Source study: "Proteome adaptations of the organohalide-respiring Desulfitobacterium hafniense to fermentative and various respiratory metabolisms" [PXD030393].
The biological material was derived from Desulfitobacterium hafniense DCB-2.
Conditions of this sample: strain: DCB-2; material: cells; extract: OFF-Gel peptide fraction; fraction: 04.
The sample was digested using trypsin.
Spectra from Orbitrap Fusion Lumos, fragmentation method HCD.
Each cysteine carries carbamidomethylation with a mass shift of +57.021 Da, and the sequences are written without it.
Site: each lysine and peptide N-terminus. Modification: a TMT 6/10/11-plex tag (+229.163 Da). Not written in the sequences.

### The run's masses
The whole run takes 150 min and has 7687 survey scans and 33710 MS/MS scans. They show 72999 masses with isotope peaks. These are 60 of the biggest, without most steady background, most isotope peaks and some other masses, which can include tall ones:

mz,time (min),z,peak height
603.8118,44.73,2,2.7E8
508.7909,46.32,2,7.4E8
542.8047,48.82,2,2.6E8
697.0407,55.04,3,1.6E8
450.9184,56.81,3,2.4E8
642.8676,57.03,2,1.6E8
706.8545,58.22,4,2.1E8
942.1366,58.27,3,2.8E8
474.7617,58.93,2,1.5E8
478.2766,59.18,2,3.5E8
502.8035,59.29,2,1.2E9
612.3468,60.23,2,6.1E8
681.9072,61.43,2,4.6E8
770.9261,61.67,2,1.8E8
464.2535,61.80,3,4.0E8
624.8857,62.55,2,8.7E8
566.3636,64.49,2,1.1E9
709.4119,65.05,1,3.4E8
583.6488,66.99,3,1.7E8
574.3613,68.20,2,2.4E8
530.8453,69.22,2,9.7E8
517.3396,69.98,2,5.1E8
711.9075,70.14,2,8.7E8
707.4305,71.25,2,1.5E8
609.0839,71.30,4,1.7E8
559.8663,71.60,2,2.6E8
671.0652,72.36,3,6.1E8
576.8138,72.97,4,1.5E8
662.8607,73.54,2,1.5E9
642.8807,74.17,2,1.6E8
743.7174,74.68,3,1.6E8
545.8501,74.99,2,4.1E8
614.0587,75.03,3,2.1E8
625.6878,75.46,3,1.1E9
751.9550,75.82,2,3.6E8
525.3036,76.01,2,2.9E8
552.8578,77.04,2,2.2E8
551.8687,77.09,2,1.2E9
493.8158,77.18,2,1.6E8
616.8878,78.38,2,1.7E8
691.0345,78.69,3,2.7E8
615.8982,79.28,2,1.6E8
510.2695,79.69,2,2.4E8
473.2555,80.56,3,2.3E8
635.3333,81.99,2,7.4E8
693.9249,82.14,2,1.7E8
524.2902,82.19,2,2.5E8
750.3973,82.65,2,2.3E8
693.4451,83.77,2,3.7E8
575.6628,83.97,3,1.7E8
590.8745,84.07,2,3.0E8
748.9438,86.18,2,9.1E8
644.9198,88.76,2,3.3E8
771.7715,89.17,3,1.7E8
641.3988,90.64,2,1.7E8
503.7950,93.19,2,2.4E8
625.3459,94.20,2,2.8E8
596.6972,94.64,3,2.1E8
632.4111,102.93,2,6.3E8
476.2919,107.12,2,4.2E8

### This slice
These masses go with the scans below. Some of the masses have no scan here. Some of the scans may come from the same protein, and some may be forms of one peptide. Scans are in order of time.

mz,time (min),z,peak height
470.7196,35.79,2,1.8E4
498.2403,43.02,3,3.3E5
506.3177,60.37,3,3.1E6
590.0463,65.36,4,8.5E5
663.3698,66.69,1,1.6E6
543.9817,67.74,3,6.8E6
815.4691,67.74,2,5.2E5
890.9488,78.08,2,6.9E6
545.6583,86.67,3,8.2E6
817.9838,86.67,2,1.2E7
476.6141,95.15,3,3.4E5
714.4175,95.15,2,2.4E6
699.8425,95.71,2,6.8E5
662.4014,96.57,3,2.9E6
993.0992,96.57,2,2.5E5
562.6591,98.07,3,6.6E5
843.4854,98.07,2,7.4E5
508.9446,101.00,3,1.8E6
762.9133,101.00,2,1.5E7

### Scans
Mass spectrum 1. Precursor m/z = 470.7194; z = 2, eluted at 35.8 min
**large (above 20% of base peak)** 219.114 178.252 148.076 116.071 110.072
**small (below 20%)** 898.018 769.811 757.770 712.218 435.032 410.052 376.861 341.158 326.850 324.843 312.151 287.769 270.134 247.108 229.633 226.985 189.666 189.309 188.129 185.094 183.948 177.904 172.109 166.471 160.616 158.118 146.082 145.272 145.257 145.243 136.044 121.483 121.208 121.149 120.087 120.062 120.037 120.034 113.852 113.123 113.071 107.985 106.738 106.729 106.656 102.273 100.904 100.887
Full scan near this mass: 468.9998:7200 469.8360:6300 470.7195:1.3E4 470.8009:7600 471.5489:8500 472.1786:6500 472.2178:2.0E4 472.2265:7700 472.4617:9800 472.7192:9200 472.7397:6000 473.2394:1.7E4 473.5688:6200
Candidate: no peptide assigned

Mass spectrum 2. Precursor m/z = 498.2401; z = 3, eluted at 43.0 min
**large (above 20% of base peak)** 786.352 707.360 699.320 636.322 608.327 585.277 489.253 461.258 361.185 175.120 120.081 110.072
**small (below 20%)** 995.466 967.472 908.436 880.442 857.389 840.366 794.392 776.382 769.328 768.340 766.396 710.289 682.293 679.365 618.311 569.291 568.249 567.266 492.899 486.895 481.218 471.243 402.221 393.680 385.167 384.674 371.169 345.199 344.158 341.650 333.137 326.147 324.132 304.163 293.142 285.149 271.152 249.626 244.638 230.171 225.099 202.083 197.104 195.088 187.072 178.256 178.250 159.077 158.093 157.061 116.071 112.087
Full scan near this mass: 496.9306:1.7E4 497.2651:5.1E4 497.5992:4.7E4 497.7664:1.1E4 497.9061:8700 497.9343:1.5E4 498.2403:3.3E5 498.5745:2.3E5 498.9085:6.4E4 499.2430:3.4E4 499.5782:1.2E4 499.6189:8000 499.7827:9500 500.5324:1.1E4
Candidate: DGSFASNSHGER
Est. probability: 0.99
Lower-ranked matches: none
Protein: Transcriptional regulator, XRE family (Dhaf_0945, B8FYC1)
What each peak is: 110.072 [imm. H], 112.087 [imm. R-NH3], 120.081 [imm. F], 158.093 [y1-NH3], 159.077 [internal-AS], 175.120 [y1], 187.072 [internal-GE], 195.088 [internal-HG], 197.104 [internal-SH-CO], 202.083 [internal-SN], 225.099 [internal-SH], 230.171 [tag ion], 249.626 [y4 2+], 293.142 [y5 2+], 304.163 [y2], 324.132 [internal-HGE], 341.650 [y6-NH3 2+], 344.158 [y3-NH3], 345.199 [b1], 361.185 [y3], 384.674 [y7-H2O 2+], 385.167 [y7-NH3 2+], 393.680 [y7 2+], 402.221 [b2], 461.258 [a3], 471.243 [b3-H2O], 481.218 [y4-NH3], 489.253 [b3], 567.266 [y5-H2O], 568.249 [y5-NH3], 585.277 [y5], 608.327 [a4], 618.311 [b4-H2O], 636.322 [b4], 679.365 [a5], 682.293 [y6-NH3], 699.320 [y6], 707.360 [b5], 766.396 [a6], 768.340 [y7-H2O], 769.328 [y7-NH3], 776.382 [b6-H2O], 786.352 [y7], 794.392 [b6], 840.366 [y8-NH3], 857.389 [y8], 880.442 [a7], 908.436 [b7], 967.472 [a8], 995.466 [b8]

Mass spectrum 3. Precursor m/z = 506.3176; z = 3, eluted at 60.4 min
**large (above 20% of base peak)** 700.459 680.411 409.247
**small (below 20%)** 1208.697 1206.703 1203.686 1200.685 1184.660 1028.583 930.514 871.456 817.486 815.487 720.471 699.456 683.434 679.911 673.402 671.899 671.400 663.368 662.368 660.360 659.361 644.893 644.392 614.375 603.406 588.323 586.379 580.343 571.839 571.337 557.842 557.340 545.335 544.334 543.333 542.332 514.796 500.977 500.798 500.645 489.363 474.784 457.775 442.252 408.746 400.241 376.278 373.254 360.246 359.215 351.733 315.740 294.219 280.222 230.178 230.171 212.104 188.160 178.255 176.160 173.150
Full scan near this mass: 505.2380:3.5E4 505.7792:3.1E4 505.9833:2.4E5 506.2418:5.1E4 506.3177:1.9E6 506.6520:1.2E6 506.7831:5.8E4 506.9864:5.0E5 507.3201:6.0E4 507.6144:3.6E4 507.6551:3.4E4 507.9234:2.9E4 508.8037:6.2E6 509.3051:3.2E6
Candidate: KDDPNLK
Est. probability: 0.99
Lower-ranked matches: none
Protein: Lipoprotein (Dhaf_1485, B8FP12)
What each peak is: 212.104 [internal-PN], 230.171 [tag ion], 294.219 [b1 2+], 351.733 [b2 2+], 376.278 [y1], 400.241 [b3-H2O 2+], 409.247 [b3 2+], 457.775 [b4 2+], 489.363 [y2], 500.645 [precursor-NH3 3+], 500.977 [precursor-NH3 3+ 13C], 514.796 [b5 2+], 571.337 [b6 2+], 571.839 [b6 2+ 13C], 586.379 [y3-NH3], 603.406 [y3], 683.434 [y4-NH3], 700.459 [y4], 815.487 [y5], 817.486 [b3], 930.514 [y6], 1028.583 [b5]

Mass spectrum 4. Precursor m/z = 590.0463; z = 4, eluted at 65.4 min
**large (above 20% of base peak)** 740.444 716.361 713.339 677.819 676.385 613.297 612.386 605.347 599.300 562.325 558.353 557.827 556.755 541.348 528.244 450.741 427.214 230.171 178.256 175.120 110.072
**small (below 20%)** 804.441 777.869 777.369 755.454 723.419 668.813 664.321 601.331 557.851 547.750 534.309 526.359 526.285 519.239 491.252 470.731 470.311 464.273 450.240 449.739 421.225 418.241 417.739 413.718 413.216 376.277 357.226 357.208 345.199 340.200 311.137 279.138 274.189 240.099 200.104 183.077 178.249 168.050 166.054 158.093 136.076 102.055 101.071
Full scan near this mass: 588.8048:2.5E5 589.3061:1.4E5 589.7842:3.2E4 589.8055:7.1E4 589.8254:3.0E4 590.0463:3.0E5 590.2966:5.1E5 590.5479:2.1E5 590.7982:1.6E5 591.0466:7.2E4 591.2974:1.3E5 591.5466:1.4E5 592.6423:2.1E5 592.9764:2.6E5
Candidate: YAHDHSDGLEAQQAALM(ox)VR
Est. probability: 0.99
Lower-ranked matches: none
Protein: Spermatogenesis-associated protein 20-like TRX domain-containing protein (Dhaf_3335, B8G2K3)
What each peak is: 101.071 [imm. Q], 102.055 [imm. E], 110.072 [imm. H], 136.076 [imm. Y], 158.093 [y1-NH3], 175.120 [y1], 200.104 [internal-AQ], 230.171 [tag ion], 274.189 [y2], 357.226 [y3-CH4SO], 421.225 [y3], 427.214 [b5 2+], 464.273 [b2], 470.311 [y4-CH4SO], 470.731 [b6 2+], 519.239 [b7-H2O 2+], 528.244 [b7 2+], 534.309 [y4], 541.348 [y5-CH4SO], 547.750 [b8-H2O 2+], 556.755 [b8 2+], 601.331 [b3], 605.347 [y5], 612.386 [y6-CH4SO], 613.297 [b9 2+], 668.813 [b10-H2O 2+], 676.385 [y6], 677.819 [b10 2+], 713.339 [b11 2+], 716.361 [b4], 740.444 [y7-CH4SO], 777.369 [b12 2+], 777.869 [b12 2+ 13C], 804.441 [y7]

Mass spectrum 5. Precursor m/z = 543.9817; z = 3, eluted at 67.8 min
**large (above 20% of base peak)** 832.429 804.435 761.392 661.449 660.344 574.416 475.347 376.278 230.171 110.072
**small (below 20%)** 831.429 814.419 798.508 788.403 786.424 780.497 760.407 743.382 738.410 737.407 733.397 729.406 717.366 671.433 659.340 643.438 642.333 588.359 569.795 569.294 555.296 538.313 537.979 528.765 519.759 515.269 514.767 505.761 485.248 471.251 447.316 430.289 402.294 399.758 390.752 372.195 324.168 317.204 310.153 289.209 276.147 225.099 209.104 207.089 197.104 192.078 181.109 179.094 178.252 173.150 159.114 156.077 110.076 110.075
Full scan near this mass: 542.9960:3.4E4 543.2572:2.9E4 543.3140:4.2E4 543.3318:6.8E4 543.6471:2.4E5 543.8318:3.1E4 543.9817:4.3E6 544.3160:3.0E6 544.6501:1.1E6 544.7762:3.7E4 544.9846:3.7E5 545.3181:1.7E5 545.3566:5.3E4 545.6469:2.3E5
Candidate: SLDDTAHSVVK
Est. probability: 0.99
Lower-ranked matches: none
Protein: Glycolate oxidase iron-sulfur subunit (Dhaf_4384, B8FVI7)
What each peak is: 110.072 [imm. H], 181.109 [internal-AH-CO], 197.104 [internal-HS-CO], 207.089 [internal-HS-H2O], 209.104 [internal-AH], 225.099 [internal-HS], 230.171 [tag ion], 289.209 [a1], 310.153 [internal-TAH], 317.204 [b1], 324.168 [internal-HSV], 376.278 [y1], 390.752 [y5-H2O 2+], 399.758 [y5 2+], 402.294 [a2], 430.289 [b2], 475.347 [y2], 485.248 [b7 2+], 519.759 [b8-H2O 2+], 528.765 [b8 2+], 537.979 [precursor-H2O 3+], 569.294 [b9-H2O 2+], 569.795 [b9-H2O 2+ 13C], 574.416 [y3], 642.333 [b4-H2O], 643.438 [y4-H2O], 660.344 [b4], 661.449 [y4], 733.397 [a5], 743.382 [b5-H2O], 761.392 [b5], 780.497 [y5-H2O], 798.508 [y5], 804.435 [a6], 814.419 [b6-H2O], 832.429 [b6]

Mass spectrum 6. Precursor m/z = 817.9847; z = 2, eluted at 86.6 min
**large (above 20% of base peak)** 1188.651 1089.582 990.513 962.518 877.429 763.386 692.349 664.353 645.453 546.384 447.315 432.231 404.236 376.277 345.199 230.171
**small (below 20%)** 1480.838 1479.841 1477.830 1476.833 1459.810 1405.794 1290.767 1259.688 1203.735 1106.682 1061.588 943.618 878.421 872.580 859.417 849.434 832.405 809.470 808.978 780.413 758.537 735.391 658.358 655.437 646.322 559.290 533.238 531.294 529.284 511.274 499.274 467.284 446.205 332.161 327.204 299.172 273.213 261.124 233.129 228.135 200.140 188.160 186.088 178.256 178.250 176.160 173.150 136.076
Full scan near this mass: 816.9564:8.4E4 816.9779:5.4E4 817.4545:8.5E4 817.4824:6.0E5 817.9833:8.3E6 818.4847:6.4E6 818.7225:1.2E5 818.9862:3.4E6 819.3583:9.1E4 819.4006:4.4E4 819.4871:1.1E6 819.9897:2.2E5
Candidate: DSPYANIVVAK
Est. probability: 0.99
Lower-ranked matches: none
Protein: Lipoprotein (Dhaf_1485, B8FP12)
What each peak is: 136.076 [imm. Y], 186.088 [internal-AN], 200.140 [internal-NI-CO], 228.135 [internal-NI], 230.171 [tag ion], 233.129 [internal-PY-CO], 261.124 [internal-PY], 299.172 [internal-ANI], 327.204 [internal-NIV], 332.161 [internal-PYA], 345.199 [b1], 376.277 [y1], 404.236 [a2], 432.231 [b2], 446.205 [internal-PYAN], 447.315 [y2], 511.274 [b3-H2O], 529.284 [b3], 546.384 [y3], 559.290 [internal-PYANI], 645.453 [y4], 658.358 [internal-PYANIV], 664.353 [a4], 692.349 [b4], 735.391 [a5], 758.537 [y5], 763.386 [b5], 808.978 [precursor-H2O 2+], 809.470 [precursor-NH3 2+], 849.434 [a6], 859.417 [b6-H2O], 872.580 [y6], 877.429 [b6], 943.618 [y7], 962.518 [a7], 990.513 [b7], 1061.588 [a8], 1089.582 [b8], 1106.682 [y8], 1188.651 [b9], 1203.735 [y9], 1259.688 [b10], 1290.767 [y10]

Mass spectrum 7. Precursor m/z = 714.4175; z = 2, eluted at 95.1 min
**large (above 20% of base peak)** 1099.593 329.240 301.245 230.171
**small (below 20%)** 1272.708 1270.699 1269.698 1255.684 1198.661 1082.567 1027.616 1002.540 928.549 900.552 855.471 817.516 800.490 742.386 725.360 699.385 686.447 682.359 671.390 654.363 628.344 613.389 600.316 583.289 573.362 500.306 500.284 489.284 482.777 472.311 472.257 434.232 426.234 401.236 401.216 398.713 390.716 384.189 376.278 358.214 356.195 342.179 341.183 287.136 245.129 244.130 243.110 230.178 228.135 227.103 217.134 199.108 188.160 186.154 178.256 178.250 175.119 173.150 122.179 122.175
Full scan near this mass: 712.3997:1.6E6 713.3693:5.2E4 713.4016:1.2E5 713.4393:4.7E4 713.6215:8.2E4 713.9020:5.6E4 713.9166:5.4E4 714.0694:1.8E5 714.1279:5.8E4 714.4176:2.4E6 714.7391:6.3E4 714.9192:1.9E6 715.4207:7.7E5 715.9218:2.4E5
Candidate: VPFLNQVPER
Est. probability: 0.99
Lower-ranked matches: none
Protein: Glycolate oxidase iron-sulfur subunit (Dhaf_4384, B8FVI7)
What each peak is: 175.119 [y1], 199.108 [internal-PE-CO], 217.134 [internal-PF-CO], 227.103 [internal-PE], 228.135 [internal-LN], 230.171 [tag ion], 243.110 [internal-NQ], 245.129 [internal-PF], 287.136 [y2-NH3], 301.245 [a1], 329.240 [b1], 342.179 [internal-NQV], 356.195 [internal-LNQ], 358.214 [internal-PFL], 384.189 [y3-NH3], 401.216 [y3], 472.257 [internal-PFLN], 500.284 [y4], 573.362 [b3], 600.316 [internal-PFLNQ], 628.344 [y5], 686.447 [b4], 699.385 [internal-PFLNQV], 725.360 [y6-NH3], 742.386 [y6], 800.490 [b5], 855.471 [y7], 900.552 [a6], 928.549 [b6], 1002.540 [y8], 1027.616 [b7], 1082.567 [y9-NH3], 1099.593 [y9]

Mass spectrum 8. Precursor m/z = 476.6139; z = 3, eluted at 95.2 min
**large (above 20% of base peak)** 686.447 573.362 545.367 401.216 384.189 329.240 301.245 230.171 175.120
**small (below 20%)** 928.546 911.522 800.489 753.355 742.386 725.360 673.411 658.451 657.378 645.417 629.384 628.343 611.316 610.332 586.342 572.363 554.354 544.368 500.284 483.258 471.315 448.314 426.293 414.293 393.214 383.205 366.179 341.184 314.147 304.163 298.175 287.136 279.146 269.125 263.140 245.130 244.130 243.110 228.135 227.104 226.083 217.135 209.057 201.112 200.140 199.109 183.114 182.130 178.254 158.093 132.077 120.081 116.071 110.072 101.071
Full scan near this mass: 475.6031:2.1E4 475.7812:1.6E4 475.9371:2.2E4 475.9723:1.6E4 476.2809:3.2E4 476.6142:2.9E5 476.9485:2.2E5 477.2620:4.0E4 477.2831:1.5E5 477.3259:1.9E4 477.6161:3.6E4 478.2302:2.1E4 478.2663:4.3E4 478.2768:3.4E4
Same neutral mass as scan 7, at another charge and at about the same time. Shared peaks include that scan's b4, b5, b6, y1, y3, y4, y5 and y6.
Candidate: VPFLNQVPER
Est. probability: 0.99
Lower-ranked matches: none
Protein: Glycolate oxidase iron-sulfur subunit (Dhaf_4384, B8FVI7)
What each peak is: 101.071 [imm. Q], 120.081 [imm. F], 158.093 [y1-NH3], 175.120 [y1], 199.109 [internal-PE-CO], 200.140 [internal-LN-CO], 201.112 [y3 2+], 217.135 [internal-PF-CO], 227.104 [internal-PE], 228.135 [internal-LN], 230.171 [tag ion], 243.110 [internal-NQ], 245.130 [internal-PF], 287.136 [y2-NH3], 301.245 [a1], 304.163 [y2], 329.240 [b1], 383.205 [y3-H2O], 384.189 [y3-NH3], 401.216 [y3], 426.293 [b2], 483.258 [y4-NH3], 500.284 [y4], 545.367 [a3], 573.362 [b3], 610.332 [y5-H2O], 611.316 [y5-NH3], 628.343 [y5], 658.451 [a4], 686.447 [b4], 725.360 [y6-NH3], 742.386 [y6], 800.489 [b5], 911.522 [b6-NH3], 928.546 [b6]

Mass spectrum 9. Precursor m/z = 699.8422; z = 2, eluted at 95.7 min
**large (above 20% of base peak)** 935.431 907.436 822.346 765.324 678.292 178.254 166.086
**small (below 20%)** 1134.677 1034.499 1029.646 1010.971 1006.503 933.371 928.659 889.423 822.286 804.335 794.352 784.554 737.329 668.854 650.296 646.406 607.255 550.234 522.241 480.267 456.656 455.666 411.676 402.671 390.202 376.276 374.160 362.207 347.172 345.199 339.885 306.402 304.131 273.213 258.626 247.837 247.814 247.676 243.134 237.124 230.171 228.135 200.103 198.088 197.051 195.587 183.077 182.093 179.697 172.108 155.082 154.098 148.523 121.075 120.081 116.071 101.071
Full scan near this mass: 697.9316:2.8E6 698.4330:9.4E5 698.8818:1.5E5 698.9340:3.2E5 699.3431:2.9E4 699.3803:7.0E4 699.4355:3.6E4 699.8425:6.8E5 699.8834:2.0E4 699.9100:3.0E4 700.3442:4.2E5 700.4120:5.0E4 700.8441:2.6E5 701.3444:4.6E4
Candidate: CCGASGLVQAF
Est. probability: 0.99
Lower-ranked matches: none
Protein: Glycolate oxidase iron-sulfur subunit (Dhaf_4384, B8FVI7)
What each peak is: 101.071 [imm. Q], 120.081 [imm. F], 166.086 [y1], 172.108 [internal-QA-CO], 200.103 [internal-QA], 228.135 [internal-VQ], 230.171 [tag ion], 237.124 [y2], 347.172 [y3-H2O], 362.207 [a1], 390.202 [b1], 522.241 [a2], 550.234 [b2], 607.255 [b3], 650.296 [a4], 678.292 [b4], 737.329 [a5], 765.324 [b5], 794.352 [a6], 804.335 [b6-H2O], 822.346 [b6], 907.436 [a7], 935.431 [b7], 1006.503 [a8], 1034.499 [b8]

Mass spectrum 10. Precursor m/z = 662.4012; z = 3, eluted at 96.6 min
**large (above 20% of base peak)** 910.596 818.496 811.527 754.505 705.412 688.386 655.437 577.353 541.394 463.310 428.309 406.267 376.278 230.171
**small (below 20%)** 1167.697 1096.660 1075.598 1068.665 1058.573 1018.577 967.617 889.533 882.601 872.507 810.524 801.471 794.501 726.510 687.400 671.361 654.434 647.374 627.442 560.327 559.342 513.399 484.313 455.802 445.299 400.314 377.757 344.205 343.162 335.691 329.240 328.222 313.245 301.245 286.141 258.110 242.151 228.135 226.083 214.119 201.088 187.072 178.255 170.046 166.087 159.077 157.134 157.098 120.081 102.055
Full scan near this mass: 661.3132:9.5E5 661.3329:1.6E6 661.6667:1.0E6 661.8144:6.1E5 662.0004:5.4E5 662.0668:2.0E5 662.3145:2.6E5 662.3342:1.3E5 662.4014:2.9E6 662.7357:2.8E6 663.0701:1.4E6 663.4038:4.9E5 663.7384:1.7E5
Candidate: VVINVGVGEAIQNSK
Est. probability: 0.99
Lower-ranked matches: none
Protein: Large ribosomal subunit protein uL5 (rplE, B8G1X8)
What each peak is: 102.055 [imm. E], 157.098 [internal-VG], 159.077 [internal-GE-CO], 187.072 [internal-GE], 201.088 [internal-EA], 214.119 [internal-NV], 228.135 [internal-IN], 230.171 [tag ion], 242.151 [internal-IQ], 258.110 [internal-GEA], 286.141 [internal-VGE], 301.245 [a1], 329.240 [b1], 343.162 [internal-GVGE], 344.205 [y4-H2O 2+], 376.278 [y1], 400.314 [a2], 428.309 [b2], 445.299 [y2-H2O], 463.310 [y2], 513.399 [a3], 541.394 [b3], 559.342 [y3-H2O], 560.327 [y3-NH3], 577.353 [y3], 627.442 [a4], 655.437 [b4], 687.400 [y4-H2O], 688.386 [y4-NH3], 705.412 [y4], 726.510 [a5], 754.505 [b5], 794.501 [b6-NH3], 801.471 [y5-NH3], 811.527 [b6], 818.496 [y5], 872.507 [y6-NH3], 882.601 [a7], 889.533 [y6], 910.596 [b7], 967.617 [b8], 1018.577 [y7], 1058.573 [y8-NH3], 1068.665 [a9], 1075.598 [y8], 1096.660 [b9], 1167.697 [b10]

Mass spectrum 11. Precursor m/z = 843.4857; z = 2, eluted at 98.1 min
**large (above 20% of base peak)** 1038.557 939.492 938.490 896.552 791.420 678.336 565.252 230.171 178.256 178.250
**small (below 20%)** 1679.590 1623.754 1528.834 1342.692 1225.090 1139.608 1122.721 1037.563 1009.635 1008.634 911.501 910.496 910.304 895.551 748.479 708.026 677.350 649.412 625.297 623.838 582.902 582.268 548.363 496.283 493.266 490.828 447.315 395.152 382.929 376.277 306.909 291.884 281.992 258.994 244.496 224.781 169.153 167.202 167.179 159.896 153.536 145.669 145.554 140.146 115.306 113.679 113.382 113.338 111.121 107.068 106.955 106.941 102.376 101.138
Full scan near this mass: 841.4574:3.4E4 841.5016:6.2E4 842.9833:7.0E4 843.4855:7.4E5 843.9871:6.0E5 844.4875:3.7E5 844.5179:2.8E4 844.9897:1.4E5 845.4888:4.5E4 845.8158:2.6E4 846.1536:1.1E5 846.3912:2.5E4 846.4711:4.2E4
Candidate: GM(diox)DIIFVTTAK
Est. probability: 0.85
Lower-ranked matches: other - 0.15
Protein: Large ribosomal subunit protein uL5 (rplE, B8G1X8)
What each peak is: 230.171 [tag ion], 376.277 [y1], 447.315 [y2], 548.363 [y3], 565.252 [b3], 649.412 [y4], 678.336 [b4], 748.479 [y5], 791.420 [b5], 895.551 [y6], 910.496 [a6], 938.490 [b6], 1008.634 [y7], 1037.563 [b7]

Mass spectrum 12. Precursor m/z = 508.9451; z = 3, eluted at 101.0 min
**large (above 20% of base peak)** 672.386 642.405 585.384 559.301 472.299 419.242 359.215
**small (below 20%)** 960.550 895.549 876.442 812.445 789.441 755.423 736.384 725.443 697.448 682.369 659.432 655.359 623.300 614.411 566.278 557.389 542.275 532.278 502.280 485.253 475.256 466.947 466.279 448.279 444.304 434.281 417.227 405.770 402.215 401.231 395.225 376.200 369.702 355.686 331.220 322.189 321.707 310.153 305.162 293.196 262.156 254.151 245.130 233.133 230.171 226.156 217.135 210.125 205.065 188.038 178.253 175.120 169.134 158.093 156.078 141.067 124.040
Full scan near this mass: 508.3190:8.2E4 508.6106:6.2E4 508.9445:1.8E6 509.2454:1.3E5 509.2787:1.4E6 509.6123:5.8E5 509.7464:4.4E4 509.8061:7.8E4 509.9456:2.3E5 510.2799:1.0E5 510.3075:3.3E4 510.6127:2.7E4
Candidate: ELLGM(ox)LGM(ox)PFR
Est. probability: 0.99
Lower-ranked matches: none
Protein: Large ribosomal subunit protein uL5 (rplE, B8G1X8)
What each peak is: 158.093 [y1-NH3], 175.120 [y1], 205.065 [internal-GM(ox)], 210.125 [y3 2+], 217.135 [internal-PF-CO], 230.171 [tag ion], 245.130 [internal-PF], 305.162 [y2-NH3], 322.189 [y2], 331.220 [a1], 359.215 [b1], 401.231 [y3-H2O], 402.215 [y3-NH3], 419.242 [y3], 444.304 [a2], 472.299 [b2], 502.280 [y4-CH4SO], 557.389 [a3], 559.301 [y5-CH4SO], 566.278 [y4], 585.384 [b3], 614.411 [a4], 623.300 [y5], 642.405 [b4], 672.386 [y6-CH4SO], 725.443 [b5-CH4SO], 736.384 [y6], 789.441 [b5], 876.442 [y8-CH4SO], 895.549 [b7-CH4SO]

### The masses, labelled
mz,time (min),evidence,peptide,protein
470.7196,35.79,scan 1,unlabelled,-
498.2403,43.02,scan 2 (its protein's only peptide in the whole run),DGSFASNSHGER,"Transcriptional regulator, XRE family (B8FYC1) (rests on one peptide)"
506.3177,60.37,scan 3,KDDPNLK,Lipoprotein (B8FP12)
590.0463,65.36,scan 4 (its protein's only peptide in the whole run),YAHDHSDGLEAQQAALM(ox)VR,Spermatogenesis-associated protein 20-like TRX domain-containing protein (B8G2K3) (rests on one peptide)
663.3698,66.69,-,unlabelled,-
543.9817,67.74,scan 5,SLDDTAHSVVK,Glycolate oxidase iron-sulfur subunit (B8FVI7)
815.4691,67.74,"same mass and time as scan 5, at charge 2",SLDDTAHSVVK,Glycolate oxidase iron-sulfur subunit (B8FVI7)
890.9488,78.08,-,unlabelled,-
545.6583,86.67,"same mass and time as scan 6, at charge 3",DSPYANIVVAK,Lipoprotein (B8FP12)
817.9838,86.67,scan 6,DSPYANIVVAK,Lipoprotein (B8FP12)
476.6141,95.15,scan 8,VPFLNQVPER,Glycolate oxidase iron-sulfur subunit (B8FVI7)
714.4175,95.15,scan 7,VPFLNQVPER,Glycolate oxidase iron-sulfur subunit (B8FVI7)
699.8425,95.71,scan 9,CCGASGLVQAF,Glycolate oxidase iron-sulfur subunit (B8FVI7)
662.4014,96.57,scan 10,VVINVGVGEAIQNSK,rplE
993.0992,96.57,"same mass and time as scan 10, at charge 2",VVINVGVGEAIQNSK,rplE
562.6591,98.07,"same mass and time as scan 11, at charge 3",GM(diox)DIIFVTTAK,rplE
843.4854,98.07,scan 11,GM(diox)DIIFVTTAK,rplE
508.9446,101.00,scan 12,ELLGM(ox)LGM(ox)PFR,rplE
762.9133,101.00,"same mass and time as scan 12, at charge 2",ELLGM(ox)LGM(ox)PFR,rplE

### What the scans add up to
- Scans 3 and 6: 2 peptides of Lipoprotein (Dhaf_1485, B8FP12). These scans cover residues 234-244 and 248-254 of its 281 residues.
- Scans 5, 7, 8 and 9: 3 peptides of Glycolate oxidase iron-sulfur subunit (Dhaf_4384, B8FVI7). These scans cover residues 153-162, 183-193 and 343-353 of its 414 residues.
- Scans 10, 11 and 12: 3 peptides of Large ribosomal subunit protein uL5 (rplE, B8G1X8). These scans cover residues 34-48, 151-161 and 168-178 of its 179 residues.